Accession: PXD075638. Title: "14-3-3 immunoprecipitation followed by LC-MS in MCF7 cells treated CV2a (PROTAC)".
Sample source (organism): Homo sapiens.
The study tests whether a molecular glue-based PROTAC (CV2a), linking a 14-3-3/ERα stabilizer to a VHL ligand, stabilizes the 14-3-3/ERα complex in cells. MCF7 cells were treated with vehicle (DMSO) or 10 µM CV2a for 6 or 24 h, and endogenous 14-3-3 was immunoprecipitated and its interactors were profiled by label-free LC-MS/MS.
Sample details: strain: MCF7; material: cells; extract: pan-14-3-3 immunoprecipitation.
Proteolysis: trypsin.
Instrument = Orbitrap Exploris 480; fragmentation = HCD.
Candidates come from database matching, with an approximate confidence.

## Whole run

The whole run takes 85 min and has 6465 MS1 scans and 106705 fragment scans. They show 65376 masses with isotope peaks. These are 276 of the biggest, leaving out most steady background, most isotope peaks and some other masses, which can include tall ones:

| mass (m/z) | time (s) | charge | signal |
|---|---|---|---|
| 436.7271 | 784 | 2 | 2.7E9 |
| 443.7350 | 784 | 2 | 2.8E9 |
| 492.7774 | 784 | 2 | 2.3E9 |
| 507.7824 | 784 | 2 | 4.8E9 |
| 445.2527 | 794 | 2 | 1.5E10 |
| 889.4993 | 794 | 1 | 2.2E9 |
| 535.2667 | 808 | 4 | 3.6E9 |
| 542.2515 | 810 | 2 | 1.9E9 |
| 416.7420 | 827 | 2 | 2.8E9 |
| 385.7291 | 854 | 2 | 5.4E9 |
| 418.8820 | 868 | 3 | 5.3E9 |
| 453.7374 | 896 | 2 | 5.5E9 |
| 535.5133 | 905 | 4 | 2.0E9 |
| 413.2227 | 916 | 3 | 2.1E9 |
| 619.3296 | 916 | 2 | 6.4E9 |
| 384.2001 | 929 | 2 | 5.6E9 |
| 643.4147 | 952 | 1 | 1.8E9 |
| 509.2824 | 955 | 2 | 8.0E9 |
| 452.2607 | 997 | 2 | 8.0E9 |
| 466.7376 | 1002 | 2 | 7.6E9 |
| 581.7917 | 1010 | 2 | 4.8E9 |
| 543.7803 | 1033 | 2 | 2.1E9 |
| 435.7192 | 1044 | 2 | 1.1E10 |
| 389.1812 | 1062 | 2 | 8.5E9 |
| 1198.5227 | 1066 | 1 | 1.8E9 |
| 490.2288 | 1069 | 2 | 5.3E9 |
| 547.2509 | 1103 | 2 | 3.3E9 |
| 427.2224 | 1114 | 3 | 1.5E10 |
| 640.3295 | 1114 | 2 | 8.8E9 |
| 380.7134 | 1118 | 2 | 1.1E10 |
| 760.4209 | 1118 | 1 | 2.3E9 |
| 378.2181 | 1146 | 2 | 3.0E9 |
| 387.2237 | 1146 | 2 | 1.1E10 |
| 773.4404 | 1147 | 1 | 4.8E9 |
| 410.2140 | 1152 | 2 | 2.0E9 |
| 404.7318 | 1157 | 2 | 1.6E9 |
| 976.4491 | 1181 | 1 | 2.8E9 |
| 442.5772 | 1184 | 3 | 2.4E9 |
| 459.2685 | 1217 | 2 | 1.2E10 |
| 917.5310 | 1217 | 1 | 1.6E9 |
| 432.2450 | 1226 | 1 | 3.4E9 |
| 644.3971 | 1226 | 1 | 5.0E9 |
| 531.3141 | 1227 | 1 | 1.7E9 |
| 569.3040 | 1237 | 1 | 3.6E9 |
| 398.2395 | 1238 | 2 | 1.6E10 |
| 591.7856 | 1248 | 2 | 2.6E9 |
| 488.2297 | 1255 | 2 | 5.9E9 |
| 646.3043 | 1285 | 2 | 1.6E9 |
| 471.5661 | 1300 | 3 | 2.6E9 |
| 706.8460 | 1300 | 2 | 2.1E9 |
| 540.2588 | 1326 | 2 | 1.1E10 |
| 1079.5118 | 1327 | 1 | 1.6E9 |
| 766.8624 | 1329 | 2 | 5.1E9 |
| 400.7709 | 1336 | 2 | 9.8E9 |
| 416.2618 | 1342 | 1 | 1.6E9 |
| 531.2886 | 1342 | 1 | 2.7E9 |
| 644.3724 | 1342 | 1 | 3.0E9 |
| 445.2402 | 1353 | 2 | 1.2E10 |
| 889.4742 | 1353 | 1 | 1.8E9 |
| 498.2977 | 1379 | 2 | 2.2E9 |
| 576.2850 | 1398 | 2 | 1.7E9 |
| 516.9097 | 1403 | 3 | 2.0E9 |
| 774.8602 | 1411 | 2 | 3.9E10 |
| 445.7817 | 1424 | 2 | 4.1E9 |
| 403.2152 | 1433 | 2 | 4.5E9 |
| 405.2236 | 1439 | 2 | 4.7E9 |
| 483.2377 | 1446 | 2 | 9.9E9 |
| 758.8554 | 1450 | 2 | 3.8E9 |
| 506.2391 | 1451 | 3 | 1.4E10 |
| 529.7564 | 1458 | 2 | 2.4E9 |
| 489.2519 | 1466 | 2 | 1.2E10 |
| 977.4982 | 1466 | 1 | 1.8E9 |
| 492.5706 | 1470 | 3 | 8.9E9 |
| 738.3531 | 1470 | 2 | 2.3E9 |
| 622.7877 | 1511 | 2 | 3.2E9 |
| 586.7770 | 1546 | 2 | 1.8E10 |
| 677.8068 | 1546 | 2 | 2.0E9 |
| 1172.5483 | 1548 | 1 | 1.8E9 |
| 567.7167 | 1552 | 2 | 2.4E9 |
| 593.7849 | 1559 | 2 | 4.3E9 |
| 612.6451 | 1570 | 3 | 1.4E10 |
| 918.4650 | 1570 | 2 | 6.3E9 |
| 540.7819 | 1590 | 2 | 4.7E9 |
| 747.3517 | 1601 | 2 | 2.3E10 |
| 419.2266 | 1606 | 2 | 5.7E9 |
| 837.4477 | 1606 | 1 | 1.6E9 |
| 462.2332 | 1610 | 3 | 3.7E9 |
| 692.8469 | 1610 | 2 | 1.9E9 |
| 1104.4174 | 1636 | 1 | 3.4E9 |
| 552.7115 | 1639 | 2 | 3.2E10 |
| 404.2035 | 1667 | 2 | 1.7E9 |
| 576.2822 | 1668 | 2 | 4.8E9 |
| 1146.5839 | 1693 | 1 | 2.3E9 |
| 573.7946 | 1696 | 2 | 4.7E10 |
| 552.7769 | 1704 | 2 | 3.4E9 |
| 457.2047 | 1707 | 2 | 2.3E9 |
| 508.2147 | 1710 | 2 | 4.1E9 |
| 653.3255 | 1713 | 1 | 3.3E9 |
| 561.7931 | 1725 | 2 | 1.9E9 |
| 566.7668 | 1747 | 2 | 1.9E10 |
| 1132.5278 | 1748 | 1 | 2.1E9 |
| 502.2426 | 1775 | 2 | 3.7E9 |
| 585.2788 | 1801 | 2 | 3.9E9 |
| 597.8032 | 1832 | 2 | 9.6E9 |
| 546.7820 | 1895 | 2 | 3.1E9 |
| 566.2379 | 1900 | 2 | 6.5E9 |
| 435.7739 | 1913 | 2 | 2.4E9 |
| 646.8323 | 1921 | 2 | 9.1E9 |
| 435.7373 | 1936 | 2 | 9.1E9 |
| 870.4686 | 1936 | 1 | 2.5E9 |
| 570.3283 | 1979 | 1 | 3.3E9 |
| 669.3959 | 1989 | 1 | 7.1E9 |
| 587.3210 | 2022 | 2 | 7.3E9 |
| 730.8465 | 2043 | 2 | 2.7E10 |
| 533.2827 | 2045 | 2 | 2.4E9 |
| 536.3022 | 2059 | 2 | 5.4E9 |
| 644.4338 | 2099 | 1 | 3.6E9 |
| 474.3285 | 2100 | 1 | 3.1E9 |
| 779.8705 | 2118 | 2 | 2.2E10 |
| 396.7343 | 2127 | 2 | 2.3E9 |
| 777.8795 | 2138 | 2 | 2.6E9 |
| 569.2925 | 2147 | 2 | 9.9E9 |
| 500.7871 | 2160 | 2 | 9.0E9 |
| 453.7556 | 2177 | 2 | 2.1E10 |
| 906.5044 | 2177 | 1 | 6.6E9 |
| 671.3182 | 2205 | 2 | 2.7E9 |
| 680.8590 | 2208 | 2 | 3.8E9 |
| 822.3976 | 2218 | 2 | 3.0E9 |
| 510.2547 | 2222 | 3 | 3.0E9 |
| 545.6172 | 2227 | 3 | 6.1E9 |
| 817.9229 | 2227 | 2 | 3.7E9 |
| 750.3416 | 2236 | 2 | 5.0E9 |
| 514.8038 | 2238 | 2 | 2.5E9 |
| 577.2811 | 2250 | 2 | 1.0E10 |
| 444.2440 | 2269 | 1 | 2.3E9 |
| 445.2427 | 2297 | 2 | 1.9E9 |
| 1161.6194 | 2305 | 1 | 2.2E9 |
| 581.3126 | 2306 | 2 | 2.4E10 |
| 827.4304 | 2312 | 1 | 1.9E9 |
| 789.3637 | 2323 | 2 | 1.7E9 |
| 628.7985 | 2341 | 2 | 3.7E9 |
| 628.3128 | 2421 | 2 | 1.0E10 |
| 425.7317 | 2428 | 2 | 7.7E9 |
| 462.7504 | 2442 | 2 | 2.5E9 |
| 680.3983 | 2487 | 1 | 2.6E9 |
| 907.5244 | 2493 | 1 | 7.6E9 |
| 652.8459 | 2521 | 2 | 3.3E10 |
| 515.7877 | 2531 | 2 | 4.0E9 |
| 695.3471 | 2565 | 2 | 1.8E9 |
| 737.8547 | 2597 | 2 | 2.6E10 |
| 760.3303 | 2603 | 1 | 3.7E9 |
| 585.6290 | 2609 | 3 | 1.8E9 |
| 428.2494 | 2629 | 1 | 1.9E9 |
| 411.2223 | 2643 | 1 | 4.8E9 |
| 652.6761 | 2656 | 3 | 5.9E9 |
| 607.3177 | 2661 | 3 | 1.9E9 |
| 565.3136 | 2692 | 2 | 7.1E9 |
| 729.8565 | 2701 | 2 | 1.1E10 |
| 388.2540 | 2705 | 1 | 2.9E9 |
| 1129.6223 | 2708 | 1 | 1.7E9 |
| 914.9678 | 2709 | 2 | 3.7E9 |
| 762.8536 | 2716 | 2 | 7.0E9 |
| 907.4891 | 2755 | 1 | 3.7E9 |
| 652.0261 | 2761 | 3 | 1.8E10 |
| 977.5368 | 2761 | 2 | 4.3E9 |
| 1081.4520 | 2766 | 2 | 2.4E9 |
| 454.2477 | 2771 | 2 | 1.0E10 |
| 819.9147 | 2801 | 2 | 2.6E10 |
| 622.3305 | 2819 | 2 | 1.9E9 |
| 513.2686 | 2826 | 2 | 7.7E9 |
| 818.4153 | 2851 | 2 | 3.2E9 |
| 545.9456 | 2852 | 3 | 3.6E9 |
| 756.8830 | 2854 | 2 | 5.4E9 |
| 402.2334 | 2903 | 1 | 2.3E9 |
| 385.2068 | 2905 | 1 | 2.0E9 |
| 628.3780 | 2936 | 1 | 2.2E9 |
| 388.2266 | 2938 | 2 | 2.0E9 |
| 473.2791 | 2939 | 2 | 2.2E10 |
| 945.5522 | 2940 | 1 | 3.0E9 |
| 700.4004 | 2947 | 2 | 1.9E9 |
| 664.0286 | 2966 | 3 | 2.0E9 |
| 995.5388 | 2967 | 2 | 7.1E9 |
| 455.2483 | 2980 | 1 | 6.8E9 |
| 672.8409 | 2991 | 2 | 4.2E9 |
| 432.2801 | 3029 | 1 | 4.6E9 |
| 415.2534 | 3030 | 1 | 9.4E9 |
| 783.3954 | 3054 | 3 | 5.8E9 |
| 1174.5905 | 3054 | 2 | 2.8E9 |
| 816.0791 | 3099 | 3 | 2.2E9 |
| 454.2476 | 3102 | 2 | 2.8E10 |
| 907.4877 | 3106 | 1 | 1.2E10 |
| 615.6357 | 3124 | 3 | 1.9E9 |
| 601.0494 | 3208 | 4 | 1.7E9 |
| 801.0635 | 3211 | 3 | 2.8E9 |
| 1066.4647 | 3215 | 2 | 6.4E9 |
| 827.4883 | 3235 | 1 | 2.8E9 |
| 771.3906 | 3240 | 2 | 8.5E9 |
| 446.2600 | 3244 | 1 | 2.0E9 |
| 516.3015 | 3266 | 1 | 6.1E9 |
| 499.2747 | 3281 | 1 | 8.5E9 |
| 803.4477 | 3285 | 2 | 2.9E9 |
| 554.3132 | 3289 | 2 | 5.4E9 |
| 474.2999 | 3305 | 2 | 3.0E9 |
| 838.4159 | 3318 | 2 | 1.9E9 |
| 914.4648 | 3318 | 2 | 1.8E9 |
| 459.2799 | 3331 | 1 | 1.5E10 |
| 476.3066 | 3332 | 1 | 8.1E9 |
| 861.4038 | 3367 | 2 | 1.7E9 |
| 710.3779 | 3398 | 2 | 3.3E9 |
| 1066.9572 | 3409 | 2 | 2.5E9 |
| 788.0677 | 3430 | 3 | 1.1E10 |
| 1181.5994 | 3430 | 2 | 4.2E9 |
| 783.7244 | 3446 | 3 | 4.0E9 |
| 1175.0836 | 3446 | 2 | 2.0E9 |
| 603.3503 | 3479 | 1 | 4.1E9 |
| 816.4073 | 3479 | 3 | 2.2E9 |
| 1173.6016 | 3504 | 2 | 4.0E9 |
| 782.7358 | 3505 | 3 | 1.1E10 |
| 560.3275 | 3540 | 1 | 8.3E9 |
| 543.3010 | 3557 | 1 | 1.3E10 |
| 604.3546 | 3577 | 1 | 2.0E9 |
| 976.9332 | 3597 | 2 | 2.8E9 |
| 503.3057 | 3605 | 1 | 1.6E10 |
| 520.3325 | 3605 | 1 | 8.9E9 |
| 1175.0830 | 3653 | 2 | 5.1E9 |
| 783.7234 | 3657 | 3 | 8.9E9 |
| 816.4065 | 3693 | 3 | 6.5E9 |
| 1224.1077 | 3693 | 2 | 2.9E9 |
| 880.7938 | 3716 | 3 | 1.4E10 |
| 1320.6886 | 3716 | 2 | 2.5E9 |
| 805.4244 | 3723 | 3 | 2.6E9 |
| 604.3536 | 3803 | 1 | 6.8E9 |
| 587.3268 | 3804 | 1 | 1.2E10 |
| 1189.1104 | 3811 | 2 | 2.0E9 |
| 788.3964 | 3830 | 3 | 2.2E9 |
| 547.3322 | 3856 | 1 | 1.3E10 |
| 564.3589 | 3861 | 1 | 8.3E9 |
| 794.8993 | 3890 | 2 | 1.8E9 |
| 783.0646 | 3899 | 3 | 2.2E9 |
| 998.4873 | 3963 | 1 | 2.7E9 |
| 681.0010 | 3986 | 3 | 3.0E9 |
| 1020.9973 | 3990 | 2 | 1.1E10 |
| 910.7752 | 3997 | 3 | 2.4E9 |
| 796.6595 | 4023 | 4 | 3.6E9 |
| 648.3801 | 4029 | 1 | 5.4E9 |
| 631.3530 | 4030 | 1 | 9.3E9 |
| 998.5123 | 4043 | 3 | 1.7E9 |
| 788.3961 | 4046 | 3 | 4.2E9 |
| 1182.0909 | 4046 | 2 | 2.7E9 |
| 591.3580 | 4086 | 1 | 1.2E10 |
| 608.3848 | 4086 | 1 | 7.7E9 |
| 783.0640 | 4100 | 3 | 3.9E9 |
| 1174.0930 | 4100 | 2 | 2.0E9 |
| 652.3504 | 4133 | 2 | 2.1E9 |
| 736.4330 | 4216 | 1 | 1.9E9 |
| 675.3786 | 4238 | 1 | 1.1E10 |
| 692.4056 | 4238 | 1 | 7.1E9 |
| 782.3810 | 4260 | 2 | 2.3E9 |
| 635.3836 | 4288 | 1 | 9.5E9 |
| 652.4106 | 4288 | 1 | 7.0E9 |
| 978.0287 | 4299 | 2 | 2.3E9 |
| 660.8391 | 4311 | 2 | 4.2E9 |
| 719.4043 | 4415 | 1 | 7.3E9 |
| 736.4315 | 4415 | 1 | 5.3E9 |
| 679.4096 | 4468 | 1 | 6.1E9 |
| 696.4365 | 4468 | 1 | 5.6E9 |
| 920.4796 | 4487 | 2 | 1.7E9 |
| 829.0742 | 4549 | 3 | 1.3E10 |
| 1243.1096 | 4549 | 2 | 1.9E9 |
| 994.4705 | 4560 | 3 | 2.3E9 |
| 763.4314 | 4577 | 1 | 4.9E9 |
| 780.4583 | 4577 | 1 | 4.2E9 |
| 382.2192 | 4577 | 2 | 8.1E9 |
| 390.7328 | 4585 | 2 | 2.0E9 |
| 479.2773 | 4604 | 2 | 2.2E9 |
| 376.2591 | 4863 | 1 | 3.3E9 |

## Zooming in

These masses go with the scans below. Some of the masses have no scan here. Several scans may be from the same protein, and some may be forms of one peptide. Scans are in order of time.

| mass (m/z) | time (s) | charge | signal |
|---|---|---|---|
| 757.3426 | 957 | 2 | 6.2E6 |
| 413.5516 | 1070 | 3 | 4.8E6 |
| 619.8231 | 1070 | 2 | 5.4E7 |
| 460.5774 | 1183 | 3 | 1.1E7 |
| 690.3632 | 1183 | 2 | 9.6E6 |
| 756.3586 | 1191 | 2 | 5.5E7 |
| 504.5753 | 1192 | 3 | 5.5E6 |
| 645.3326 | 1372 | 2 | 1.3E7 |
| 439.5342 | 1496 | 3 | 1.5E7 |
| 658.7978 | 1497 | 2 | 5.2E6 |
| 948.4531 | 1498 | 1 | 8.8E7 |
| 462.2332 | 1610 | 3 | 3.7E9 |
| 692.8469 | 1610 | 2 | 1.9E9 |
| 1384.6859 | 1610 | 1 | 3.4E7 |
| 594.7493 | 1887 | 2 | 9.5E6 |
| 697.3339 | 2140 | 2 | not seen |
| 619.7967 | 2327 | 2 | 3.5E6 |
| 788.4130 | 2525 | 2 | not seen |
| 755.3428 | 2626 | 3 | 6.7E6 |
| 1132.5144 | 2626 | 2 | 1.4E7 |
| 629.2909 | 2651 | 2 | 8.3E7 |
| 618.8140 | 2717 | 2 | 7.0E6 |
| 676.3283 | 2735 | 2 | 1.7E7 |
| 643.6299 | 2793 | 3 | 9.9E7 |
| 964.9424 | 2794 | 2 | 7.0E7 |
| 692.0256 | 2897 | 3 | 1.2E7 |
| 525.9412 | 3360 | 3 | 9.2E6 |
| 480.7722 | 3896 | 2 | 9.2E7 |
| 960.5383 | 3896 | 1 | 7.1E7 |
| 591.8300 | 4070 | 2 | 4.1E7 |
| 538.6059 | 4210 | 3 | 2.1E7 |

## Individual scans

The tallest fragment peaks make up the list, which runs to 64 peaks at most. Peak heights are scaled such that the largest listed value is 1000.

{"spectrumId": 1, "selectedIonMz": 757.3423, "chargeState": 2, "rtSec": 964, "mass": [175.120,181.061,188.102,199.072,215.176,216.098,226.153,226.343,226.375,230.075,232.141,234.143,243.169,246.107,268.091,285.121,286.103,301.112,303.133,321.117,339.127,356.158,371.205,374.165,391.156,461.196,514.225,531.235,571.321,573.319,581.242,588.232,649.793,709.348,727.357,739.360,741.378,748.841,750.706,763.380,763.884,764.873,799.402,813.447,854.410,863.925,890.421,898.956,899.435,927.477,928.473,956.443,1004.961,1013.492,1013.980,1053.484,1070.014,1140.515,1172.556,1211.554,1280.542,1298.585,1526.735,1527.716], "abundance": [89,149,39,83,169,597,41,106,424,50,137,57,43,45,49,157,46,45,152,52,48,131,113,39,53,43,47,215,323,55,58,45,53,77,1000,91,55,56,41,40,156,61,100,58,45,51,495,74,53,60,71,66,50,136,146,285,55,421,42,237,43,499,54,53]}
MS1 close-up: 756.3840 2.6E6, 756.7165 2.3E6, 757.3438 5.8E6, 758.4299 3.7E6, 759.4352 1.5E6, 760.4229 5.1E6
Candidate sequences:
* SQSASYYPVC(cam)HSK - 0.99
From: Protein TANC2 (TANC2, Q9HCD6)
Fragment ions: 188.102 a2, 199.072 b2-NH3, 216.098 b2, 234.143 y2, 246.107 internal-SAS, 285.121 b3-H2O, 286.103 b3-NH3, 303.133 b3, 356.158 b4-H2O, 371.205 y3, 374.165 b4, 461.196 b5, 531.235 y4, 649.793 y11++, 709.348 y6-H2O, 727.357 y6, 890.421 y7, 1053.484 y8, 1140.515 y9, 1211.554 y10, 1280.542 b11, 1298.585 y11

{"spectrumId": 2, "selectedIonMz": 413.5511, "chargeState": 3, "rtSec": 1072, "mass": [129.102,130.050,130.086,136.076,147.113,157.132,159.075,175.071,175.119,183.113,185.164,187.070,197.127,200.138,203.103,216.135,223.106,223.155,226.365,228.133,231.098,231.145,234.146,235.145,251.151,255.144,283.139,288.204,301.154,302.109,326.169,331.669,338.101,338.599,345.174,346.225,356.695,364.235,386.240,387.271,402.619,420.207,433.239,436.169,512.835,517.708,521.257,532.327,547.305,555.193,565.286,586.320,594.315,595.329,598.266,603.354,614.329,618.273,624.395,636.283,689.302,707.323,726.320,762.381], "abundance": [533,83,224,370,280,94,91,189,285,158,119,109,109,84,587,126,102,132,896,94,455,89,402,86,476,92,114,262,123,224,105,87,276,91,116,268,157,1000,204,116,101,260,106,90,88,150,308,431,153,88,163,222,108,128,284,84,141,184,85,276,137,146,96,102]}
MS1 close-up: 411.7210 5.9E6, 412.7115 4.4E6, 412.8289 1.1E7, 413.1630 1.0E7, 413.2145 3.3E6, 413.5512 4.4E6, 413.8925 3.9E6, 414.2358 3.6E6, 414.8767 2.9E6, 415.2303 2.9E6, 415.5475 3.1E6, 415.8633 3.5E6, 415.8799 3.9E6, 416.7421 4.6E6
Candidate sequences:
* HLIPAAN(deam)TGESK - 0.99
From: 14-3-3 protein epsilon (YWHAE, P62258)
Fragment ions: 129.102 y1-H2O, 130.086 y1-NH3, 147.113 y1, 216.135 y2-H2O, 223.155 a2, 231.145 b4++, 234.146 y2, 251.151 b2, 345.174 y3-H2O, 346.225 b3-H2O, 364.235 b3, 420.207 y4, 521.257 y5, 532.327 b5, 603.354 b6, 618.273 y6-H2O, 636.283 y6, 689.302 y7-H2O, 707.323 y7

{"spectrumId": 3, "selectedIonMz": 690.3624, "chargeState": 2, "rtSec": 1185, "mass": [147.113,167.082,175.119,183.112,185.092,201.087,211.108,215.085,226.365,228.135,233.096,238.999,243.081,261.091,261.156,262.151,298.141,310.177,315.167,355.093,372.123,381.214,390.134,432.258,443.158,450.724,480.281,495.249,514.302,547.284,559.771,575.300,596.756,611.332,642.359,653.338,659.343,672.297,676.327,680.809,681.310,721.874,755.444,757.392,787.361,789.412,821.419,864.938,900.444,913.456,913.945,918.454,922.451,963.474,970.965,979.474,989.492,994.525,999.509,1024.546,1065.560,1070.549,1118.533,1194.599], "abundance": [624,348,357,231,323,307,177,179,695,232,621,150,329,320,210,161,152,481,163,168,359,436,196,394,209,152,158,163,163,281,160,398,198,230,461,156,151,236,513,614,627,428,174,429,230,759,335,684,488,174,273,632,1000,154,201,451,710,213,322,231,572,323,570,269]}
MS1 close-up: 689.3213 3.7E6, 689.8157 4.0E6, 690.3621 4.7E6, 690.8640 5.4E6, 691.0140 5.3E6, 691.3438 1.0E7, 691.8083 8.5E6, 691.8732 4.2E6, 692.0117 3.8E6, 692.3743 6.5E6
Candidate sequences:
* K(cam)EAAENSLVAYK - 0.85
From: 14-3-3 protein epsilon (YWHAE, P62258)
Fragment ions: 147.113 y1, 298.141 b2-NH3, 310.177 y2, 315.167 b2, 381.214 y3, 450.724 b8++, 480.281 y4, 787.361 b7, 900.444 b8, 994.525 y9, 999.509 b9, 1065.560 y10, 1070.549 b10, 1194.599 y11

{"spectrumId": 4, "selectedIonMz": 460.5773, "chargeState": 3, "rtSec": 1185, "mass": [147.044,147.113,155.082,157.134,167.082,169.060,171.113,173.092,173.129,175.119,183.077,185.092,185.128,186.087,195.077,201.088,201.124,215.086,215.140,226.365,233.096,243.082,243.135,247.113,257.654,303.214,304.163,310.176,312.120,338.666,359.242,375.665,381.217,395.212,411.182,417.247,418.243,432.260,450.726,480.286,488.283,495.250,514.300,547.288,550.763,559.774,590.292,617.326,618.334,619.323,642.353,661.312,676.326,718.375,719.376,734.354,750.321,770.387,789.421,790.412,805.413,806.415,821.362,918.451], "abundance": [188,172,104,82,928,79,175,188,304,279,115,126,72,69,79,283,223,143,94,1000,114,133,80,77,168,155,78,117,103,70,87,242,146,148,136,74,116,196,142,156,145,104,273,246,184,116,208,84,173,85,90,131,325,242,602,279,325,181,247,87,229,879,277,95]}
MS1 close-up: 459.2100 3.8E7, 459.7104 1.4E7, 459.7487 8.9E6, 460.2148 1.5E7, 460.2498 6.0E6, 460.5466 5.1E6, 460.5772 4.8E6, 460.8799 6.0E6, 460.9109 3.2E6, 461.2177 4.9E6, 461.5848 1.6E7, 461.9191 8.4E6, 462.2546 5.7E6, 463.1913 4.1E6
Candidate sequences:
* K(cam)EAAENSLVAYK - 0.15
* KEAAE(cam)NSLVAYK - 0.05
* (cam)-KEAAENSLVAYK - 0.05
* KE(cam)AAENSLVAYK - 0.05
These differ only in where the modification sits.
From: 14-3-3 protein epsilon (YWHAE, P62258), if the peptide is right
Fragment ions for the leading candidate: 147.113 y1, 185.092 b3-NH3++, 310.176 y2, 381.217 y3, 450.726 b8++, 480.286 y4

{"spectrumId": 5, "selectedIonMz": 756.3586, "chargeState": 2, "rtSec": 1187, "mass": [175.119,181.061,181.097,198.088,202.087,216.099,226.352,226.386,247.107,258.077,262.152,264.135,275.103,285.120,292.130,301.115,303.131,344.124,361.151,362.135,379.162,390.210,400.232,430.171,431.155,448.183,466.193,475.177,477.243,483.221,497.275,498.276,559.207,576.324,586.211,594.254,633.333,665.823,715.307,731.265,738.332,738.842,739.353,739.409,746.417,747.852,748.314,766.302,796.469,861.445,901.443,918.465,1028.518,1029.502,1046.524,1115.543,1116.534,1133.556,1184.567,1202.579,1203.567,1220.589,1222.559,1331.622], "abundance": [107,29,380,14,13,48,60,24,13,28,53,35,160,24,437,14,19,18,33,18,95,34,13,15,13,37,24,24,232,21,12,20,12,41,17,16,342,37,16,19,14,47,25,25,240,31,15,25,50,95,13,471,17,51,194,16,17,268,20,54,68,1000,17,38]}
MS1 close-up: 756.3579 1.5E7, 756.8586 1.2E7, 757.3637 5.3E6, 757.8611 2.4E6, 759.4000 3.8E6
Candidate sequences:
* YQSSQGDIGVSQSR - 0.99
From: Protein TANC2 (TANC2, Q9HCD6)
Fragment ions: 175.119 y1, 198.088 internal-QS-H2O, 216.099 internal-QS, 262.152 y2, 264.135 a2, 275.103 b2-NH3, 285.120 internal-QSS-H2O, 292.130 b2, 301.115 internal-QGD, 303.131 internal-QSS, 361.151 b3-H2O, 362.135 b3-NH3, 379.162 b3, 390.210 y3, 448.183 b4-H2O, 466.193 b4, 477.243 y4, 594.254 b5, 633.333 y6, 665.823 y13-H2O++, 746.417 y7, 747.852 precursor-NH3++, 766.302 b7, 861.445 y8, 901.443 y9-NH3, 918.465 y9, 1028.518 y10-H2O, 1029.502 y10-NH3, 1046.524 y10, 1115.543 y11-H2O, 1116.534 y11-NH3, 1133.556 y11, 1202.579 y12-H2O, 1203.567 y12-NH3, 1220.589 y12, 1331.622 y13-NH3

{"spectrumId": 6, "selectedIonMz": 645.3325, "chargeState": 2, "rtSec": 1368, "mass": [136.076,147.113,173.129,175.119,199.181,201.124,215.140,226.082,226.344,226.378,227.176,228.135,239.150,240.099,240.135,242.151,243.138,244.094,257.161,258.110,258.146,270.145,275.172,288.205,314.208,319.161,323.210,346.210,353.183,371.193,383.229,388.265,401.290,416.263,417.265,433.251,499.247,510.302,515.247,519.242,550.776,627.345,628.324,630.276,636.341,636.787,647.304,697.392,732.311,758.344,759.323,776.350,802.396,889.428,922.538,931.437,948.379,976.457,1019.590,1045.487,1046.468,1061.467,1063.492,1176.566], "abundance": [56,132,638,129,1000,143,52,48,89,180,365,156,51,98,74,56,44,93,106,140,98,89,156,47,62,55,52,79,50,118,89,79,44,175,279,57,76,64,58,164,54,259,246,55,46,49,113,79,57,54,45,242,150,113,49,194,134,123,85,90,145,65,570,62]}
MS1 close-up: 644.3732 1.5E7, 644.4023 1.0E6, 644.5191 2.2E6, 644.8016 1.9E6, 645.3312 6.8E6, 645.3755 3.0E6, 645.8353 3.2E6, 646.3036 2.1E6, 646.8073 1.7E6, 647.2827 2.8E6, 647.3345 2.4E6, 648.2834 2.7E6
Candidate sequences:
* IISSIEQKEEN - 0.99
From: 14-3-3 protein epsilon (YWHAE, P62258)
Fragment ions: 199.181 a2, 227.176 b2, 244.094 y2-H2O, 314.208 b3, 353.183 internal-IEQ-H2O, 371.193 internal-IEQ, 383.229 b4-H2O, 515.247 internal-EQKE, 519.242 y4, 630.276 y5-NH3, 647.304 y5, 759.323 y6-NH3, 776.350 y6, 889.428 y7, 976.457 y8, 1045.487 y9-H2O, 1046.468 y9-NH3, 1063.492 y9

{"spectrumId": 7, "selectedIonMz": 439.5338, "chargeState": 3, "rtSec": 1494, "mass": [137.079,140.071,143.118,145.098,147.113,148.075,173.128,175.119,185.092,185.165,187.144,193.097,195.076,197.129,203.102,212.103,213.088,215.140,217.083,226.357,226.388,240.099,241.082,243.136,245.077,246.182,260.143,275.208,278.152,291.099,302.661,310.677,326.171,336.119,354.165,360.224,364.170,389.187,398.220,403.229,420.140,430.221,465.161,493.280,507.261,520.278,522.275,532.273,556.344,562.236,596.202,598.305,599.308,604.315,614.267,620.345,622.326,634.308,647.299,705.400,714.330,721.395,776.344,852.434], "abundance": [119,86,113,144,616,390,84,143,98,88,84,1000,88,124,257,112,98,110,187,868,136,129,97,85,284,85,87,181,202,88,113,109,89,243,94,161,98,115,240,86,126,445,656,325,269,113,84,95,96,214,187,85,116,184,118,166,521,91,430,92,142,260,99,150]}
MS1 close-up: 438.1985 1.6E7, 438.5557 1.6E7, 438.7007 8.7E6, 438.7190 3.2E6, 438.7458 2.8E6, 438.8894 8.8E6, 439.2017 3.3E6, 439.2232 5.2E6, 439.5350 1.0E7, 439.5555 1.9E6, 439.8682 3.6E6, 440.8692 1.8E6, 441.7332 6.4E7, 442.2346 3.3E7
Candidate sequences:
* (cam)-YDEMVESMKK - 0.75
From: 14-3-3 protein epsilon (YWHAE, P62258), if the peptide is right
Fragment ions: 147.113 y1, 193.097 a1, 275.208 y2, 302.661 y5-H2O++, 336.119 b2, 465.161 b3, 493.280 y4, 596.202 b4, 604.315 y5-H2O, 622.326 y5, 721.395 y6, 852.434 y7

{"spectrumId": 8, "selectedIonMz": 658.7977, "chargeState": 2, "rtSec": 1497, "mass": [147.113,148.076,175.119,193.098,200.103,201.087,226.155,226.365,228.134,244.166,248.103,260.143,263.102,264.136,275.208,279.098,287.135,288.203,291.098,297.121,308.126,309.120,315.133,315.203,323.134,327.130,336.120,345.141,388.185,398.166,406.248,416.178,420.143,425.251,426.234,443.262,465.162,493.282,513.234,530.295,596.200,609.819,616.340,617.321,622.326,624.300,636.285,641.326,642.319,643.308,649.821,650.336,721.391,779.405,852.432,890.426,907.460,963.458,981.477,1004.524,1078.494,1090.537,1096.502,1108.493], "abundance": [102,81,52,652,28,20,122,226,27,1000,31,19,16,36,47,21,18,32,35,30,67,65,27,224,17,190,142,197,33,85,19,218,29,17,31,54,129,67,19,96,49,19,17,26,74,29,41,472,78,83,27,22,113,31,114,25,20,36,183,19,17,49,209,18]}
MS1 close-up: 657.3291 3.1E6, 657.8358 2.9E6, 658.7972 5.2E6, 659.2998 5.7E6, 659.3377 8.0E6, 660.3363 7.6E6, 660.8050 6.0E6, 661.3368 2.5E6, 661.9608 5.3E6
Candidate sequences:
* (cam)-YDEMVESMKK - 0.85
From: 14-3-3 protein epsilon (YWHAE, P62258)
Fragment ions: 147.113 y1, 193.098 a1, 275.208 y2, 308.126 a2, 336.120 b2, 406.248 y3, 465.162 b3, 493.282 y4, 596.200 b4, 622.326 y5, 721.391 y6, 852.432 y7, 963.458 y8-H2O, 981.477 y8, 1078.494 y9-H2O, 1096.502 y9

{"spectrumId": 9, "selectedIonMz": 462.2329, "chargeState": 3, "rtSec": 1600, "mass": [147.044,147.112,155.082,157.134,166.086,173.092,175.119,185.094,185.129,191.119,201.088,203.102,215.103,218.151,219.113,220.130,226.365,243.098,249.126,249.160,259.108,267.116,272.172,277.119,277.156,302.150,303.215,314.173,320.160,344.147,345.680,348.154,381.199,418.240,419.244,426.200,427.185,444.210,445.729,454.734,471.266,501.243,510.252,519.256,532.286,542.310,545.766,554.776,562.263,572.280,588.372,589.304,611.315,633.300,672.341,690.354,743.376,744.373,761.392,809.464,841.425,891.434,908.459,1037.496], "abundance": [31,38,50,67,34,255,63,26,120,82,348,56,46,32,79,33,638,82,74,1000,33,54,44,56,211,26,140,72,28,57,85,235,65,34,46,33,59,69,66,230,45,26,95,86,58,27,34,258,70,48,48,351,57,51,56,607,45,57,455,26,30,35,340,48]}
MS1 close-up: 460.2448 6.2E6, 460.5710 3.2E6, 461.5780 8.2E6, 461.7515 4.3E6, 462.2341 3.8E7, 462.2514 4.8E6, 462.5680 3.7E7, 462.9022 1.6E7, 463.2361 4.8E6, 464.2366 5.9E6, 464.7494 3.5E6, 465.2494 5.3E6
Candidate sequences:
* YLAEFATGNDRK - 0.99
From: 14-3-3 protein epsilon (YWHAE, P62258)
Fragment ions: 147.112 y1, 155.082 internal-AT-H2O, 157.134 internal-LA-CO, 173.092 internal-AT, 185.129 internal-LA, 191.119 internal-FA-CO, 201.088 internal-AE, 219.113 internal-FA, 249.126 internal-EF-CO, 249.160 a2, 259.108 internal-EF-H2O, 277.119 internal-EF, 277.156 b2, 302.150 internal-FAT-H2O, 303.215 y2, 314.173 internal-LAE, 320.160 internal-FAT, 345.680 y6++, 348.154 internal-AEF, 381.199 y7++, 418.240 y3, 445.729 y8-H2O++, 454.734 y8++, 510.252 y9-H2O++, 519.256 y9++, 532.286 y4, 545.766 y10-H2O++, 554.776 y10++, 572.280 y5-NH3, 589.304 y5, 611.315 y11++, 672.341 y6-H2O, 690.354 y6, 743.376 y7-H2O, 744.373 y7-NH3, 761.392 y7, 891.434 y8-NH3, 908.459 y8, 1037.496 y9

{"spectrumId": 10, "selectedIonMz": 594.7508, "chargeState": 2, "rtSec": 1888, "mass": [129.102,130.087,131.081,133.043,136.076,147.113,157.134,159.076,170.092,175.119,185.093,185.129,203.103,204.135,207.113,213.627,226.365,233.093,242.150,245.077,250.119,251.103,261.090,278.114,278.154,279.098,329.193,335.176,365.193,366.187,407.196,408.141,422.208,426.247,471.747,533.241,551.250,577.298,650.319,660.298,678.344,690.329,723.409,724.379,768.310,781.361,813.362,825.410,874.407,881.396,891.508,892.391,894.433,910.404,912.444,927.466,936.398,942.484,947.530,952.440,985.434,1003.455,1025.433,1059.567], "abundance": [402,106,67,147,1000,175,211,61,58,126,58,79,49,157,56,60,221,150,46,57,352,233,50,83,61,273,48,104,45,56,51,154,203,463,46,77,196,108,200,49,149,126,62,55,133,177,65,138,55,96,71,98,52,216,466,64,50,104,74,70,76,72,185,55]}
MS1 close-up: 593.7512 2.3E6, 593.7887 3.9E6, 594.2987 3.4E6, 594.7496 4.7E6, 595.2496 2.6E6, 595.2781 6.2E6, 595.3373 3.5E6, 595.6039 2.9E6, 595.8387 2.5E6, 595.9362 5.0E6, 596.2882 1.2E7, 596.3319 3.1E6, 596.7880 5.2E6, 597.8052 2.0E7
Candidate sequences:
* YDEMVESM(cam)K - 0.65
* YDEMVE(cam)SMK - 0.10
These differ only in where the modification sits.
From: 14-3-3 protein epsilon (YWHAE, P62258), if the peptide is right
Fragment ions for the leading candidate: 129.102 y1-H2O, 130.087 y1-NH3, 136.076 Imm-Y, 147.113 y1, 251.103 a2, 261.090 b2-H2O, 279.098 b2, 335.176 y2, 408.141 b3, 422.208 y3, 533.241 y4-H2O, 551.250 y4, 650.319 y5, 781.361 y6, 892.391 y7-H2O, 910.404 y7, 1025.433 y8

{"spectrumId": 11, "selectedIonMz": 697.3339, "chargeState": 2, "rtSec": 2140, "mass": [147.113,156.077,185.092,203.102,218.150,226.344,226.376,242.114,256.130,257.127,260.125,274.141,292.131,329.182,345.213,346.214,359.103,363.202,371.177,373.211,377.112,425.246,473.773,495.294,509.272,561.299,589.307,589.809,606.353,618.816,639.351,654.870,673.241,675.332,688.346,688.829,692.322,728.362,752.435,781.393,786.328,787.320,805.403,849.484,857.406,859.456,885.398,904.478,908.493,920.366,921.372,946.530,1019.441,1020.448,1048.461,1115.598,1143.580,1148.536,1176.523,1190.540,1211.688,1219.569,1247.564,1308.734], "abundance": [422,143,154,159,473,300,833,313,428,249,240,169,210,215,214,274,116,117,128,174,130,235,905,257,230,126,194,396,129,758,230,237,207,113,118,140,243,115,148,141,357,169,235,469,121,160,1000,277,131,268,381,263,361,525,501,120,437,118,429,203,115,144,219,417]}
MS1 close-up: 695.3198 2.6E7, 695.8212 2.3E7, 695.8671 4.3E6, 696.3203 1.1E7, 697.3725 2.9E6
Candidate sequences:
* (ac)-DDREDLVYQAK - 0.99
From: 14-3-3 protein epsilon (YWHAE, P62258)
Fragment ions: 147.113 y1, 218.150 y2, 329.182 y3-NH3, 346.214 y3, 509.272 y4, 561.299 y9++, 618.816 y10++, 673.241 b5, 688.829 precursor-NH3++, 786.328 b6, 857.406 a7, 885.398 b7, 1048.461 b8, 1176.523 b9, 1219.569 a10, 1247.564 b10

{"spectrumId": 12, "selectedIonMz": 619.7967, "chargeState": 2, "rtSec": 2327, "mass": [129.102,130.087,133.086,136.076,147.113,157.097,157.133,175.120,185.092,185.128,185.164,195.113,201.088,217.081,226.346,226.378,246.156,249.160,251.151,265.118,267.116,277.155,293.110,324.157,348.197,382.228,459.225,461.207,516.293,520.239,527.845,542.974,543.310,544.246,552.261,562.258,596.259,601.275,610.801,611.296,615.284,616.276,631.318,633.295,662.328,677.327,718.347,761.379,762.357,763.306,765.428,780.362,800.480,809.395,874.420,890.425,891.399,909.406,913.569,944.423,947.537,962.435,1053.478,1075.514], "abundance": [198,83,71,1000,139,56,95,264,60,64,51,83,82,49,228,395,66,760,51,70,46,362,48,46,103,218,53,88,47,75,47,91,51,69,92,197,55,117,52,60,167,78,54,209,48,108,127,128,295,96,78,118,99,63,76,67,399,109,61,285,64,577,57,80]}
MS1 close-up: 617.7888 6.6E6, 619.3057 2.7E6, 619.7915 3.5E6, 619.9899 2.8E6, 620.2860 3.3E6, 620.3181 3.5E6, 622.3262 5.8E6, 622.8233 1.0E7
Candidate sequences:
* YLAE(-h2o)FATGNDR - 0.85
From: 14-3-3 protein epsilon (YWHAE, P62258)
Fragment ions: 136.076 Imm-Y, 157.133 internal-LA-CO, 175.120 y1, 185.128 internal-LA, 249.160 a2, 277.155 b2, 348.197 b3, 459.225 b4, 461.207 y4, 544.246 y5-H2O, 562.258 y5, 615.284 y6-H2O, 616.276 y6-NH3, 633.295 y6, 677.327 b6, 762.357 y7-H2O, 780.362 y7, 891.399 y8, 944.423 y9-H2O, 962.435 y9, 1075.514 y10

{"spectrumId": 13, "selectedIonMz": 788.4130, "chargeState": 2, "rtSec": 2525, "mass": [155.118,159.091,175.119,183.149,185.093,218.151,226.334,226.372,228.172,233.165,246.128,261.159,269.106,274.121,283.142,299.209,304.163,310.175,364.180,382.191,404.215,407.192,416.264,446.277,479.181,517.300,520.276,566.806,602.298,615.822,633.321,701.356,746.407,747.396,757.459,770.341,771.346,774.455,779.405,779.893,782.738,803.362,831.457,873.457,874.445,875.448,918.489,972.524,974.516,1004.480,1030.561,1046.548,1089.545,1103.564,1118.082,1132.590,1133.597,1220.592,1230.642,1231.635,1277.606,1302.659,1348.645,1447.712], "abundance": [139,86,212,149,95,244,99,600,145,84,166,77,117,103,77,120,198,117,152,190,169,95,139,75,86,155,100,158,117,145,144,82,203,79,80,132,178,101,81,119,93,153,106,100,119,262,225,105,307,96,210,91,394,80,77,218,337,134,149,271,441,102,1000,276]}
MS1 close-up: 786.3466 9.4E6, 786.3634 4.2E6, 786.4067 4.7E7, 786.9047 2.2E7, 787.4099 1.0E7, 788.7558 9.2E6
Candidate sequences:
* KVAGMDVELTVEER - 0.90
From: 14-3-3 protein epsilon (YWHAE, P62258)
Fragment ions: 175.119 y1, 228.172 b2, 299.209 b3, 304.163 y2, 407.192 b8-NH3++, 602.298 b6, 633.321 y5, 746.407 y6, 779.405 precursor-H2O++, 779.893 precursor-NH3++, 875.448 y7, 974.516 y8, 1089.545 y9, 1220.592 y10, 1277.606 y11, 1348.645 y12, 1447.712 y13

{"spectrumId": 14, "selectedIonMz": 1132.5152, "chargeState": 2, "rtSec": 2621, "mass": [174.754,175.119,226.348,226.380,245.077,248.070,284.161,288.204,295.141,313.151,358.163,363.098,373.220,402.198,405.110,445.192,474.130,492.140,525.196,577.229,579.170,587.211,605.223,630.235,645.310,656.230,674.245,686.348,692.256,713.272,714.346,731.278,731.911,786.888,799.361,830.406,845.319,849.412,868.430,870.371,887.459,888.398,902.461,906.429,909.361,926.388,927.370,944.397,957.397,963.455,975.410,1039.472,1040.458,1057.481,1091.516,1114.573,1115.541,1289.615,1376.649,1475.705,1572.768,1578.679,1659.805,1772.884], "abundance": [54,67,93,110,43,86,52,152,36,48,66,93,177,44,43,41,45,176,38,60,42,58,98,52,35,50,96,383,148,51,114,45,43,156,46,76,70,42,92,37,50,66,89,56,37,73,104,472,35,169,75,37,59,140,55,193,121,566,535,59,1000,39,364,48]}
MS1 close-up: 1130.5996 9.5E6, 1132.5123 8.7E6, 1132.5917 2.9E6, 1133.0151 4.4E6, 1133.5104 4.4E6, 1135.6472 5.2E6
Candidate sequences:
* SC(cam)DELSPVSPTQGGYPSEPTR - 0.99
From: Protein TANC2 (TANC2, Q9HCD6)
Fragment ions: 175.119 y1, 245.077 internal-DE, 248.070 b2, 284.161 internal-SPV, 358.163 internal-DEL, 363.098 b3, 373.220 y3, 405.110 internal-C(cam)DE, 445.192 internal-DELS, 474.130 b4-H2O, 492.140 b4, 577.229 a5, 587.211 b5-H2O, 605.223 b5, 645.310 y12++, 674.245 b6-H2O, 686.348 y6, 692.256 b6, 786.888 y15++, 830.406 y16++, 849.412 y7, 870.371 b8-H2O, 906.429 y8, 957.397 b9-H2O, 963.455 y9, 975.410 b9, 1091.516 y10, 1289.615 y12, 1376.649 y13, 1475.705 y14, 1572.768 y15, 1578.679 b15, 1659.805 y16, 1772.884 y17

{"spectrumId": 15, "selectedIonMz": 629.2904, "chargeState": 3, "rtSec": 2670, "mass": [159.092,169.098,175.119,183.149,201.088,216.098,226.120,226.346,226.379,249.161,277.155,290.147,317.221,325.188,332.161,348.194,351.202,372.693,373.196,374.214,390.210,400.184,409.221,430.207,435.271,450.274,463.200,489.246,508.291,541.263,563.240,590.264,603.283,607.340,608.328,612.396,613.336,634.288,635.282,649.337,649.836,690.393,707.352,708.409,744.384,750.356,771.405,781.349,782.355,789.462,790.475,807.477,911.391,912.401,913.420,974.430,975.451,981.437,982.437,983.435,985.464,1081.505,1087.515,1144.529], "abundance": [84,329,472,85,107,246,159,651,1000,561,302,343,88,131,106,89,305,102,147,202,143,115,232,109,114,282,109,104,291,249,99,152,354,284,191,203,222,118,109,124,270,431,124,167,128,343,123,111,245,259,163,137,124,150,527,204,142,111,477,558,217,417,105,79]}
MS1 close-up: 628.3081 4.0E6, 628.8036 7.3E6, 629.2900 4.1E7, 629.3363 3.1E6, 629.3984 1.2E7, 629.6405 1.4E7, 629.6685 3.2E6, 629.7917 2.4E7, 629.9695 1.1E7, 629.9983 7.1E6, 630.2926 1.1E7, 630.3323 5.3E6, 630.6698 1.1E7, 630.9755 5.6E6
Candidate sequences:
* GDYHRYLAEFATGN(deam)DR - 0.75
From: 14-3-3 protein epsilon (YWHAE, P62258), if the peptide is right
Fragment ions: 175.119 y1, 290.147 y2, 563.240 y5, 634.288 y6, 707.352 y12++, 781.349 y7, 981.437 y9, 1087.515 b9-H2O

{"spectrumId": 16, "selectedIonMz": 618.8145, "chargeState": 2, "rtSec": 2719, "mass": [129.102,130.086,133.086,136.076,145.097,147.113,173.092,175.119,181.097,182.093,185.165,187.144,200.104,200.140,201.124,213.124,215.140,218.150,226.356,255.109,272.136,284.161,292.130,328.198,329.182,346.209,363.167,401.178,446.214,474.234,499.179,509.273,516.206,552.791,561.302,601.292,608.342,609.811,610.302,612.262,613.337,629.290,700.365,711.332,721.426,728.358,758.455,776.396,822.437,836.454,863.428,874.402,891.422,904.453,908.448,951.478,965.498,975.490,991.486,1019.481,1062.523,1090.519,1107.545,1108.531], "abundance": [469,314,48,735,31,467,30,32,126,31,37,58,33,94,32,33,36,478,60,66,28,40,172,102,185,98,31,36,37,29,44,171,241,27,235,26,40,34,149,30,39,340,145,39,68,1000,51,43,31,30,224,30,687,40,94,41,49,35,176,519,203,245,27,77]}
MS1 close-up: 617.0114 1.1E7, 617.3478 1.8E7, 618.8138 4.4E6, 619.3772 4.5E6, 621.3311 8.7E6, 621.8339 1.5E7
Compared with scan 11, the neutral mass is about 157.04 Da lighter. The peaks in common include scan 11's y1, y2, y3, y4 and y9++. Moved by the same mass: scan 11's b5 to 516.206 (b4 here), b6 to 629.290 (b5 here), b7 to 728.358 (b6 here), b8 to 891.422 (b7 here), b9 to 1019.481 (b8 here).
Candidate sequences:
* DREDLVYQAK - 0.99
From: 14-3-3 protein epsilon (YWHAE, P62258)
Fragment ions: 129.102 y1-H2O, 130.086 y1-NH3, 136.076 Imm-Y, 147.113 y1, 200.104 internal-QA, 200.140 y2-H2O, 201.124 y2-NH3, 218.150 y2, 255.109 b2-NH3, 272.136 b2, 292.130 internal-YQ, 328.198 y3-H2O, 329.182 y3-NH3, 346.209 y3, 363.167 internal-YQA, 401.178 b3, 446.214 b7++, 499.179 b4-NH3, 509.273 y4, 516.206 b4, 552.791 y9-NH3++, 561.302 y9++, 601.292 a5, 608.342 y5, 609.811 precursor-H2O++, 610.302 precursor-NH3++, 612.262 b5-NH3, 629.290 b5, 700.365 a6, 711.332 b6-NH3, 721.426 y6, 728.358 b6, 836.454 y7, 863.428 a7, 874.402 b7-NH3, 891.422 b7, 965.498 y8, 991.486 a8, 1019.481 b8, 1062.523 a9, 1090.519 b9

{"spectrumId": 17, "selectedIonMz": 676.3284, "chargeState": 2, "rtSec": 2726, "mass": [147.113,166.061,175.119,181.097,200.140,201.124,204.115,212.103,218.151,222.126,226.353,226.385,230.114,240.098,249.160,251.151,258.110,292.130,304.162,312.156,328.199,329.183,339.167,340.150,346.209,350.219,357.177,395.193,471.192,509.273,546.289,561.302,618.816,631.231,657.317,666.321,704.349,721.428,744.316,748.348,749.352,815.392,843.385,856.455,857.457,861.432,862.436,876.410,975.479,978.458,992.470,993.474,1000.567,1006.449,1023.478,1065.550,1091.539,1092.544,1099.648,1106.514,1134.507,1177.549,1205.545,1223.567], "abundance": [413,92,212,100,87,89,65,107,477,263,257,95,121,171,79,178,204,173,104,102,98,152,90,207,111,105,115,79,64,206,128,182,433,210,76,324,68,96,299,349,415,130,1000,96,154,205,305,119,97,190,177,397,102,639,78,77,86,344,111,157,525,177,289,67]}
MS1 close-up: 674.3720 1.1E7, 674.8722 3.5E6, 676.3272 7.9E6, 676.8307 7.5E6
Relative to scan 11, this peptide measures about 42.01 Da lighter. The peaks in common include that scan's y1, y2, y3, y4, y9++ and y10++. Moved by the same mass: that scan's b5 to 631.231, b6 to 744.316, b7 to 843.385, b8 to 1006.449, b9 to 1134.507.
Candidate sequences:
* DDREDLVYQAK - 0.99
From: 14-3-3 protein epsilon (YWHAE, P62258)
Fragment ions: 147.113 y1, 200.140 y2-H2O, 201.124 y2-NH3, 218.151 y2, 292.130 internal-YQ, 328.199 y3-H2O, 329.183 y3-NH3, 346.209 y3, 509.273 y4, 561.302 y9++, 618.816 y10++, 631.231 b5, 721.428 y6, 744.316 b6, 815.392 a7, 843.385 b7, 978.458 a8, 1006.449 b8, 1106.514 a9, 1134.507 b9, 1177.549 a10, 1205.545 b10
Looks chimeric with: QEVMISDLEER/2 at m/z 674.83, with 175.119 y1, 258.110 b2, 304.162 y2, 357.177 b3, 546.289 y4, 748.348 y6, 861.432 y7, 992.470 y8, 1091.539 y9

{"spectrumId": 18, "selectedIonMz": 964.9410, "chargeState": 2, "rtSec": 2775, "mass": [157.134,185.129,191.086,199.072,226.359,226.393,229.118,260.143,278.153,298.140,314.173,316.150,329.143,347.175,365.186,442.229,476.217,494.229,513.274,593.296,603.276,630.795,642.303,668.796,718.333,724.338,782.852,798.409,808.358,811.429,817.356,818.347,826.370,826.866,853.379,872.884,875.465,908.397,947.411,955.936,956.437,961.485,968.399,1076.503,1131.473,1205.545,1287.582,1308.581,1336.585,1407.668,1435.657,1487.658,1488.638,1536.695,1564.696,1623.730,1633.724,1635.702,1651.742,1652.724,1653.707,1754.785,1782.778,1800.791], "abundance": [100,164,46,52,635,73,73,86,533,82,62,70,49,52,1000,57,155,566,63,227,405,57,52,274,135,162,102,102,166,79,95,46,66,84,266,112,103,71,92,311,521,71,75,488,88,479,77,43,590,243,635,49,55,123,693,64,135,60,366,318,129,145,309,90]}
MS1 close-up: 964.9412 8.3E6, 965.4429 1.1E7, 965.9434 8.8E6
Candidate sequences:
* LAEQAERYDEMVESMK - 0.99
From: 14-3-3 protein epsilon (YWHAE, P62258)
Fragment ions: 157.134 a2, 185.129 b2, 229.118 internal-VE, 260.143 y2-H2O, 278.153 y2, 298.140 internal-VES-H2O, 314.173 b3, 316.150 internal-VES, 329.143 internal-AEQ, 347.175 y3-H2O, 365.186 y3, 442.229 b4, 476.217 y4-H2O, 494.229 y4, 513.274 b5, 593.296 y5, 603.276 b10++, 642.303 b6, 668.796 b11++, 718.333 b12++, 724.338 y6, 782.852 b13++, 798.409 b7, 808.358 y13++, 817.356 b14-H2O++, 826.370 b14++, 826.866 b14++ iso1, 853.379 y7, 872.884 y14++, 908.397 y15++, 955.936 precursor-H2O++, 956.437 precursor-NH3++, 961.485 b8, 968.399 y8, 1076.503 b9, 1131.473 y9, 1205.545 b10, 1287.582 y10, 1336.585 b11, 1435.657 b12, 1487.658 y12, 1536.695 a13, 1564.696 b13, 1623.730 a14, 1633.724 b14-H2O, 1651.742 b14, 1754.785 a15, 1782.778 b15

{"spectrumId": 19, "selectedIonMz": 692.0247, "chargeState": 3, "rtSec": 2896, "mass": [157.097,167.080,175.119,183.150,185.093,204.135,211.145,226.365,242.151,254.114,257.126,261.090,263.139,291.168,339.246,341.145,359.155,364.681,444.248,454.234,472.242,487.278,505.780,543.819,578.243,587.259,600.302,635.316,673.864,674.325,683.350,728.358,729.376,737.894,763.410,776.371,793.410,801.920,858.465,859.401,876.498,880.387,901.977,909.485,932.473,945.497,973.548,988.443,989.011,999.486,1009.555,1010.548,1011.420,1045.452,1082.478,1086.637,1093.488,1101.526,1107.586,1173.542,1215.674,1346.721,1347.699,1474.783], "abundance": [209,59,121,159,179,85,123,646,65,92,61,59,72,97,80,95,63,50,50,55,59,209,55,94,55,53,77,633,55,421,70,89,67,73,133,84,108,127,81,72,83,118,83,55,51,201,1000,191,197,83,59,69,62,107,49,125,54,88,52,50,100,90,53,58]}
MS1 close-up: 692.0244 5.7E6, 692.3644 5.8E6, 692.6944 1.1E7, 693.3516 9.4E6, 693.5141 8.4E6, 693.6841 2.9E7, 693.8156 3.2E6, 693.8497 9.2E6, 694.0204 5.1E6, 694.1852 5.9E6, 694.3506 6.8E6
Candidate sequences:
* PSSSIQQMEIPLKPAYER - 0.99
From: Protein TANC2 (TANC2, Q9HCD6)
Fragment ions: 157.097 a2, 167.080 b2-H2O, 175.119 y1, 183.150 internal-IP-CO, 185.093 b2, 211.145 internal-IP, 242.151 internal-IQ, 254.114 b3-H2O, 257.126 internal-QQ, 261.090 internal-ME, 341.145 b4-H2O, 359.155 b4, 444.248 a5, 454.234 b5-H2O, 472.242 b5, 487.278 y8++, 543.819 y9++, 600.302 b6, 635.316 y5, 673.864 y11++, 728.358 b7, 729.376 y12-NH3++, 737.894 y12++, 763.410 y6, 793.410 y13-NH3++, 801.920 y13++, 858.465 y14++, 859.401 b8, 876.498 y7, 901.977 y15++, 945.497 y16++, 973.548 y8, 988.443 b9, 989.011 y17++, 1086.637 y9, 1101.526 b10, 1215.674 y10, 1346.721 y11, 1474.783 y12

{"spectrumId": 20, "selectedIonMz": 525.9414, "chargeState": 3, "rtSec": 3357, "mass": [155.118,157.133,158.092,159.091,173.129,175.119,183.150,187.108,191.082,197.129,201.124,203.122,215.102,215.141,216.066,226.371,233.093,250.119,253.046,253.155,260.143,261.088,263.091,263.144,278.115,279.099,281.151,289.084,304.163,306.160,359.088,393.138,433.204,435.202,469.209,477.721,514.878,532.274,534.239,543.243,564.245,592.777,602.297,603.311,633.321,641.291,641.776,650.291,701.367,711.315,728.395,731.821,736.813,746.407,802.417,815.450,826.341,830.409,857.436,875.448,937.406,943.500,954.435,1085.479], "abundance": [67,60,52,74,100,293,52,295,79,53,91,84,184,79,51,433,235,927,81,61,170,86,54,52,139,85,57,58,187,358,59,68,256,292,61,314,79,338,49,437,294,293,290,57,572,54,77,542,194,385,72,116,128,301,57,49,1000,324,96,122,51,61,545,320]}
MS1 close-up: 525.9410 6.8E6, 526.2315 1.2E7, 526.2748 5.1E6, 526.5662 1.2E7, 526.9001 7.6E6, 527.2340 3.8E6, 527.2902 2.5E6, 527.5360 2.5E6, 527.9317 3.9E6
Same neutral mass as scan 13, at another charge, but 14 min later. Recurring here: that scan's b6, y1, y2, y5, y6 and y7.
Candidate sequences:
* KVAGMDVELTVEER - 0.99
From: 14-3-3 protein epsilon (YWHAE, P62258)
Fragment ions: 158.092 y1-NH3, 175.119 y1, 304.163 y2, 433.204 y3, 532.274 y4, 602.297 b6, 633.321 y5, 701.367 b7, 728.395 y6-H2O, 746.407 y6, 802.417 a8, 830.409 b8, 857.436 y7-H2O, 875.448 y7, 943.500 b9

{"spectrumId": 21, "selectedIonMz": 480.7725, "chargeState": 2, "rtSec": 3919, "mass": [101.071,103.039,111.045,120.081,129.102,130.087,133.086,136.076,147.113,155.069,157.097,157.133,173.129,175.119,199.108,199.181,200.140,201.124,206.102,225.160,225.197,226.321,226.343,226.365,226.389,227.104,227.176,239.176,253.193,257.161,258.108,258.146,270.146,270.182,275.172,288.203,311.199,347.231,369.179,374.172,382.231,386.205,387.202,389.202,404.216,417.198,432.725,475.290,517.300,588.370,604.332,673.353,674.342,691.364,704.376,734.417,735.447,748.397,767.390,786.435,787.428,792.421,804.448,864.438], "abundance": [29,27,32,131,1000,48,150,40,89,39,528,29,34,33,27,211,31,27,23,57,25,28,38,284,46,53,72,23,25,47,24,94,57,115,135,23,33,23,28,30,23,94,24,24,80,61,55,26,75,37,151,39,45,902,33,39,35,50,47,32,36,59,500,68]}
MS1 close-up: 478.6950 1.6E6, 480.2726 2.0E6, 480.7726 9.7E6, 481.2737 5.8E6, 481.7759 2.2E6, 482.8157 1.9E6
Candidate sequences:
* (carb)-IISSIEQK - 0.85
From: 14-3-3 protein epsilon (YWHAE, P62258)
Fragment ions: 101.071 Imm-Q, 129.102 a1, 130.087 y1-NH3, 147.113 y1, 157.097 b1, 173.129 internal-IS-CO, 201.124 internal-IS, 257.161 y2-H2O, 258.108 internal-EQ, 258.146 y2-NH3, 270.182 b2, 275.172 y2, 386.205 y3-H2O, 404.216 y3, 417.198 internal-SSIE, 517.300 y4, 604.332 y5, 673.353 y6-H2O, 674.342 y6-NH3, 691.364 y6, 786.435 y7-H2O, 787.428 y7-NH3, 804.448 y7

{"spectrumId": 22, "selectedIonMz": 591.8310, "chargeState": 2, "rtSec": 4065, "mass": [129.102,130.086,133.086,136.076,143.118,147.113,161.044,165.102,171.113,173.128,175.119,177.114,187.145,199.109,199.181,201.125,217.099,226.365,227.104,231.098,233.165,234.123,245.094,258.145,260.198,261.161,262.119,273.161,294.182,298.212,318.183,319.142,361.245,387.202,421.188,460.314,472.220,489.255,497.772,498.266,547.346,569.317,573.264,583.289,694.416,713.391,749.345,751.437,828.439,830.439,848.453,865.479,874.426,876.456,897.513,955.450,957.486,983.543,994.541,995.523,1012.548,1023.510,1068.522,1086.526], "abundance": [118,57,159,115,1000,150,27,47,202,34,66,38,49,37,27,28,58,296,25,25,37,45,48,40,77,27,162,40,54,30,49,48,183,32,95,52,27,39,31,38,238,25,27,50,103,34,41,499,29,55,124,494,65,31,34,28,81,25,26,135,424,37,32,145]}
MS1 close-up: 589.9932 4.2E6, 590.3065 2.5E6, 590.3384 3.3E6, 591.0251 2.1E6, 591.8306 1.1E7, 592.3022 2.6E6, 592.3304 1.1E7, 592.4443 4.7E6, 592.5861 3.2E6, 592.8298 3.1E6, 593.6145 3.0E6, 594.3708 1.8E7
Candidate sequences:
* GIFNGFSVTLK - 0.99
From: Solute carrier family 25 member 3 (SLC25A3, Q00325)
Fragment ions: 129.102 y1-H2O, 130.086 y1-NH3, 143.118 a2, 147.113 y1, 171.113 b2, 173.128 internal-VT-CO, 201.125 internal-VT, 233.165 internal-IF-CO, 234.123 internal-FN-CO, 260.198 y2, 261.161 internal-IF, 262.119 internal-FN, 318.183 b3, 319.142 internal-FNG, 361.245 y3, 460.314 y4, 472.220 b5-NH3, 497.772 y9-H2O++, 498.266 y9-NH3++, 547.346 y5, 694.416 y6, 751.437 y7, 848.453 y8-NH3, 865.479 y8, 994.541 y9-H2O, 995.523 y9-NH3, 1012.548 y9

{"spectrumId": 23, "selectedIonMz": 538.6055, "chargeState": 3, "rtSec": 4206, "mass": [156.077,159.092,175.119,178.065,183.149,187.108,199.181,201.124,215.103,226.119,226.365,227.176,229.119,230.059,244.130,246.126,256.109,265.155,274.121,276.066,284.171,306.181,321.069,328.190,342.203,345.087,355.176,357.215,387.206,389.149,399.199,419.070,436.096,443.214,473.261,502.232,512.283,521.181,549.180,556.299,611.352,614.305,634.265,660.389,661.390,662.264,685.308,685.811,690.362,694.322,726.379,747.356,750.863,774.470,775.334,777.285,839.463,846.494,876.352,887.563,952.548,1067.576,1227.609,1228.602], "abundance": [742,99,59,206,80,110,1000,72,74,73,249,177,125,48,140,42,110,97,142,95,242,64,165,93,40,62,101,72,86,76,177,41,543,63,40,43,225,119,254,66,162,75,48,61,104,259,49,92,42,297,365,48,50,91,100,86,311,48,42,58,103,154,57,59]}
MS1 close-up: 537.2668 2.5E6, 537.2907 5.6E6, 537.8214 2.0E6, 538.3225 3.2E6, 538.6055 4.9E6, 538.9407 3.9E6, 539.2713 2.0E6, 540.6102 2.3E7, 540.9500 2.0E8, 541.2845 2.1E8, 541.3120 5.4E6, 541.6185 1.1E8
Candidate sequences:
* LIC(cam)C(cam)DILDVLDKH - 0.99
From: 14-3-3 protein epsilon (YWHAE, P62258)
Fragment ions: 156.077 y1, 187.108 internal-DV-CO, 199.181 a2, 201.124 internal-DI-CO, 215.103 internal-DV, 227.176 b2, 229.119 internal-DI, 244.130 internal-DK, 246.126 internal-IC(cam)-CO, 274.121 internal-IC(cam), 276.066 internal-C(cam)D, 284.171 y2, 306.181 y5++, 321.069 internal-C(cam)C(cam), 328.190 internal-LDV, 342.203 internal-DIL, 355.176 y6-NH3++, 357.215 internal-LDK, 387.206 b3, 389.149 internal-C(cam)DI, 399.199 y3, 436.096 internal-C(cam)C(cam)D, 443.214 internal-DVLD, 502.232 internal-C(cam)DIL, 512.283 y4, 549.180 internal-IC(cam)C(cam)D, 611.352 y5, 614.305 y10++, 634.265 a5, 662.264 b5, 685.811 y11-NH3++, 694.322 y11++, 726.379 y6, 750.863 y12++, 839.463 y7, 952.548 y8, 1067.576 y9, 1227.609 y10, 1228.602 y10 iso1

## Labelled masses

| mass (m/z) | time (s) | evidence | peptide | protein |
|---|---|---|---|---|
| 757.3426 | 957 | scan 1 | SQSASYYPVC(cam)HSK | TANC2 |
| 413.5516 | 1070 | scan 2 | HLIPAAN(deam)TGESK | YWHAE |
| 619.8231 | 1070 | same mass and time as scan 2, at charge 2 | HLIPAAN(deam)TGESK | YWHAE |
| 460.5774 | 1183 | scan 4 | K(cam)EAAENSLVAYK (only a guess) | YWHAE, if the peptide is right |
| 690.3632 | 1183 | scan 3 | K(cam)EAAENSLVAYK | YWHAE |
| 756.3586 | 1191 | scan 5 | YQSSQGDIGVSQSR | TANC2 |
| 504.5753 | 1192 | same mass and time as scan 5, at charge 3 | YQSSQGDIGVSQSR | TANC2 |
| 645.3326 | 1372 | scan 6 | IISSIEQKEEN | YWHAE |
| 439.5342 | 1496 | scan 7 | (cam)-YDEMVESMKK (uncertain) | YWHAE, if the peptide is right |
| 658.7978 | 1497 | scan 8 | (cam)-YDEMVESMKK | YWHAE |
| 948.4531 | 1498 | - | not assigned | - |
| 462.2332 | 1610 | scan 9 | YLAEFATGNDRK | YWHAE |
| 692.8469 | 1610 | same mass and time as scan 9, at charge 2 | YLAEFATGNDRK | YWHAE |
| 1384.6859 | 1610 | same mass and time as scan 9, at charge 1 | YLAEFATGNDRK | YWHAE |
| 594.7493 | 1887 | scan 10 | YDEMVESM(cam)K (uncertain) | YWHAE, if the peptide is right |
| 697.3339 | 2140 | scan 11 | (ac)-DDREDLVYQAK | YWHAE |
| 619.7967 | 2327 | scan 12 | YLAE(-h2o)FATGNDR | YWHAE |
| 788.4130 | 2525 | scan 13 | KVAGMDVELTVEER | YWHAE |
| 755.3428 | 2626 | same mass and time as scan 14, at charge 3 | SC(cam)DELSPVSPTQGGYPSEPTR | TANC2 |
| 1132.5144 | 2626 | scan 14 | SC(cam)DELSPVSPTQGGYPSEPTR | TANC2 |
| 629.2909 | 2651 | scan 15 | GDYHRYLAEFATGN(deam)DR (uncertain) | YWHAE, if the peptide is right |
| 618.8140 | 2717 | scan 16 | DREDLVYQAK | YWHAE |
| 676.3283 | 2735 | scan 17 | DDREDLVYQAK | YWHAE |
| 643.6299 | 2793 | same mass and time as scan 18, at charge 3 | LAEQAERYDEMVESMK | YWHAE |
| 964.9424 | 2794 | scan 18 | LAEQAERYDEMVESMK | YWHAE |
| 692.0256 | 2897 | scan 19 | PSSSIQQMEIPLKPAYER | TANC2 |
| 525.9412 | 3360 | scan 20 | KVAGMDVELTVEER | YWHAE |
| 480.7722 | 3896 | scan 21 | (carb)-IISSIEQK | YWHAE |
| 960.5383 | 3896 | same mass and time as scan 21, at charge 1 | (carb)-IISSIEQK | YWHAE |
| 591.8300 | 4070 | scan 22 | GIFNGFSVTLK | SLC25A3 |
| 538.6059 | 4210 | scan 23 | LIC(cam)C(cam)DILDVLDKH | YWHAE |

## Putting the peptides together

- Scans 1, 5, 14 and 19: 4 peptides of Protein TANC2 (TANC2, Q9HCD6). These scans cover residues 1644-1657, 1720-1732 and 1801-1839 of its 1990 residues.
- Scans 2, 3, 6, 8, 9, 11, 12, 13, 16, 17, 18, 20, 21 and 23: 12 peptides of 14-3-3 protein epsilon (YWHAE, P62258). These scans cover residues 2-42, 62-72, 95-118 and 131-153 of its 255 residues. Scans 4, 7, 10 and 15 may belong here too.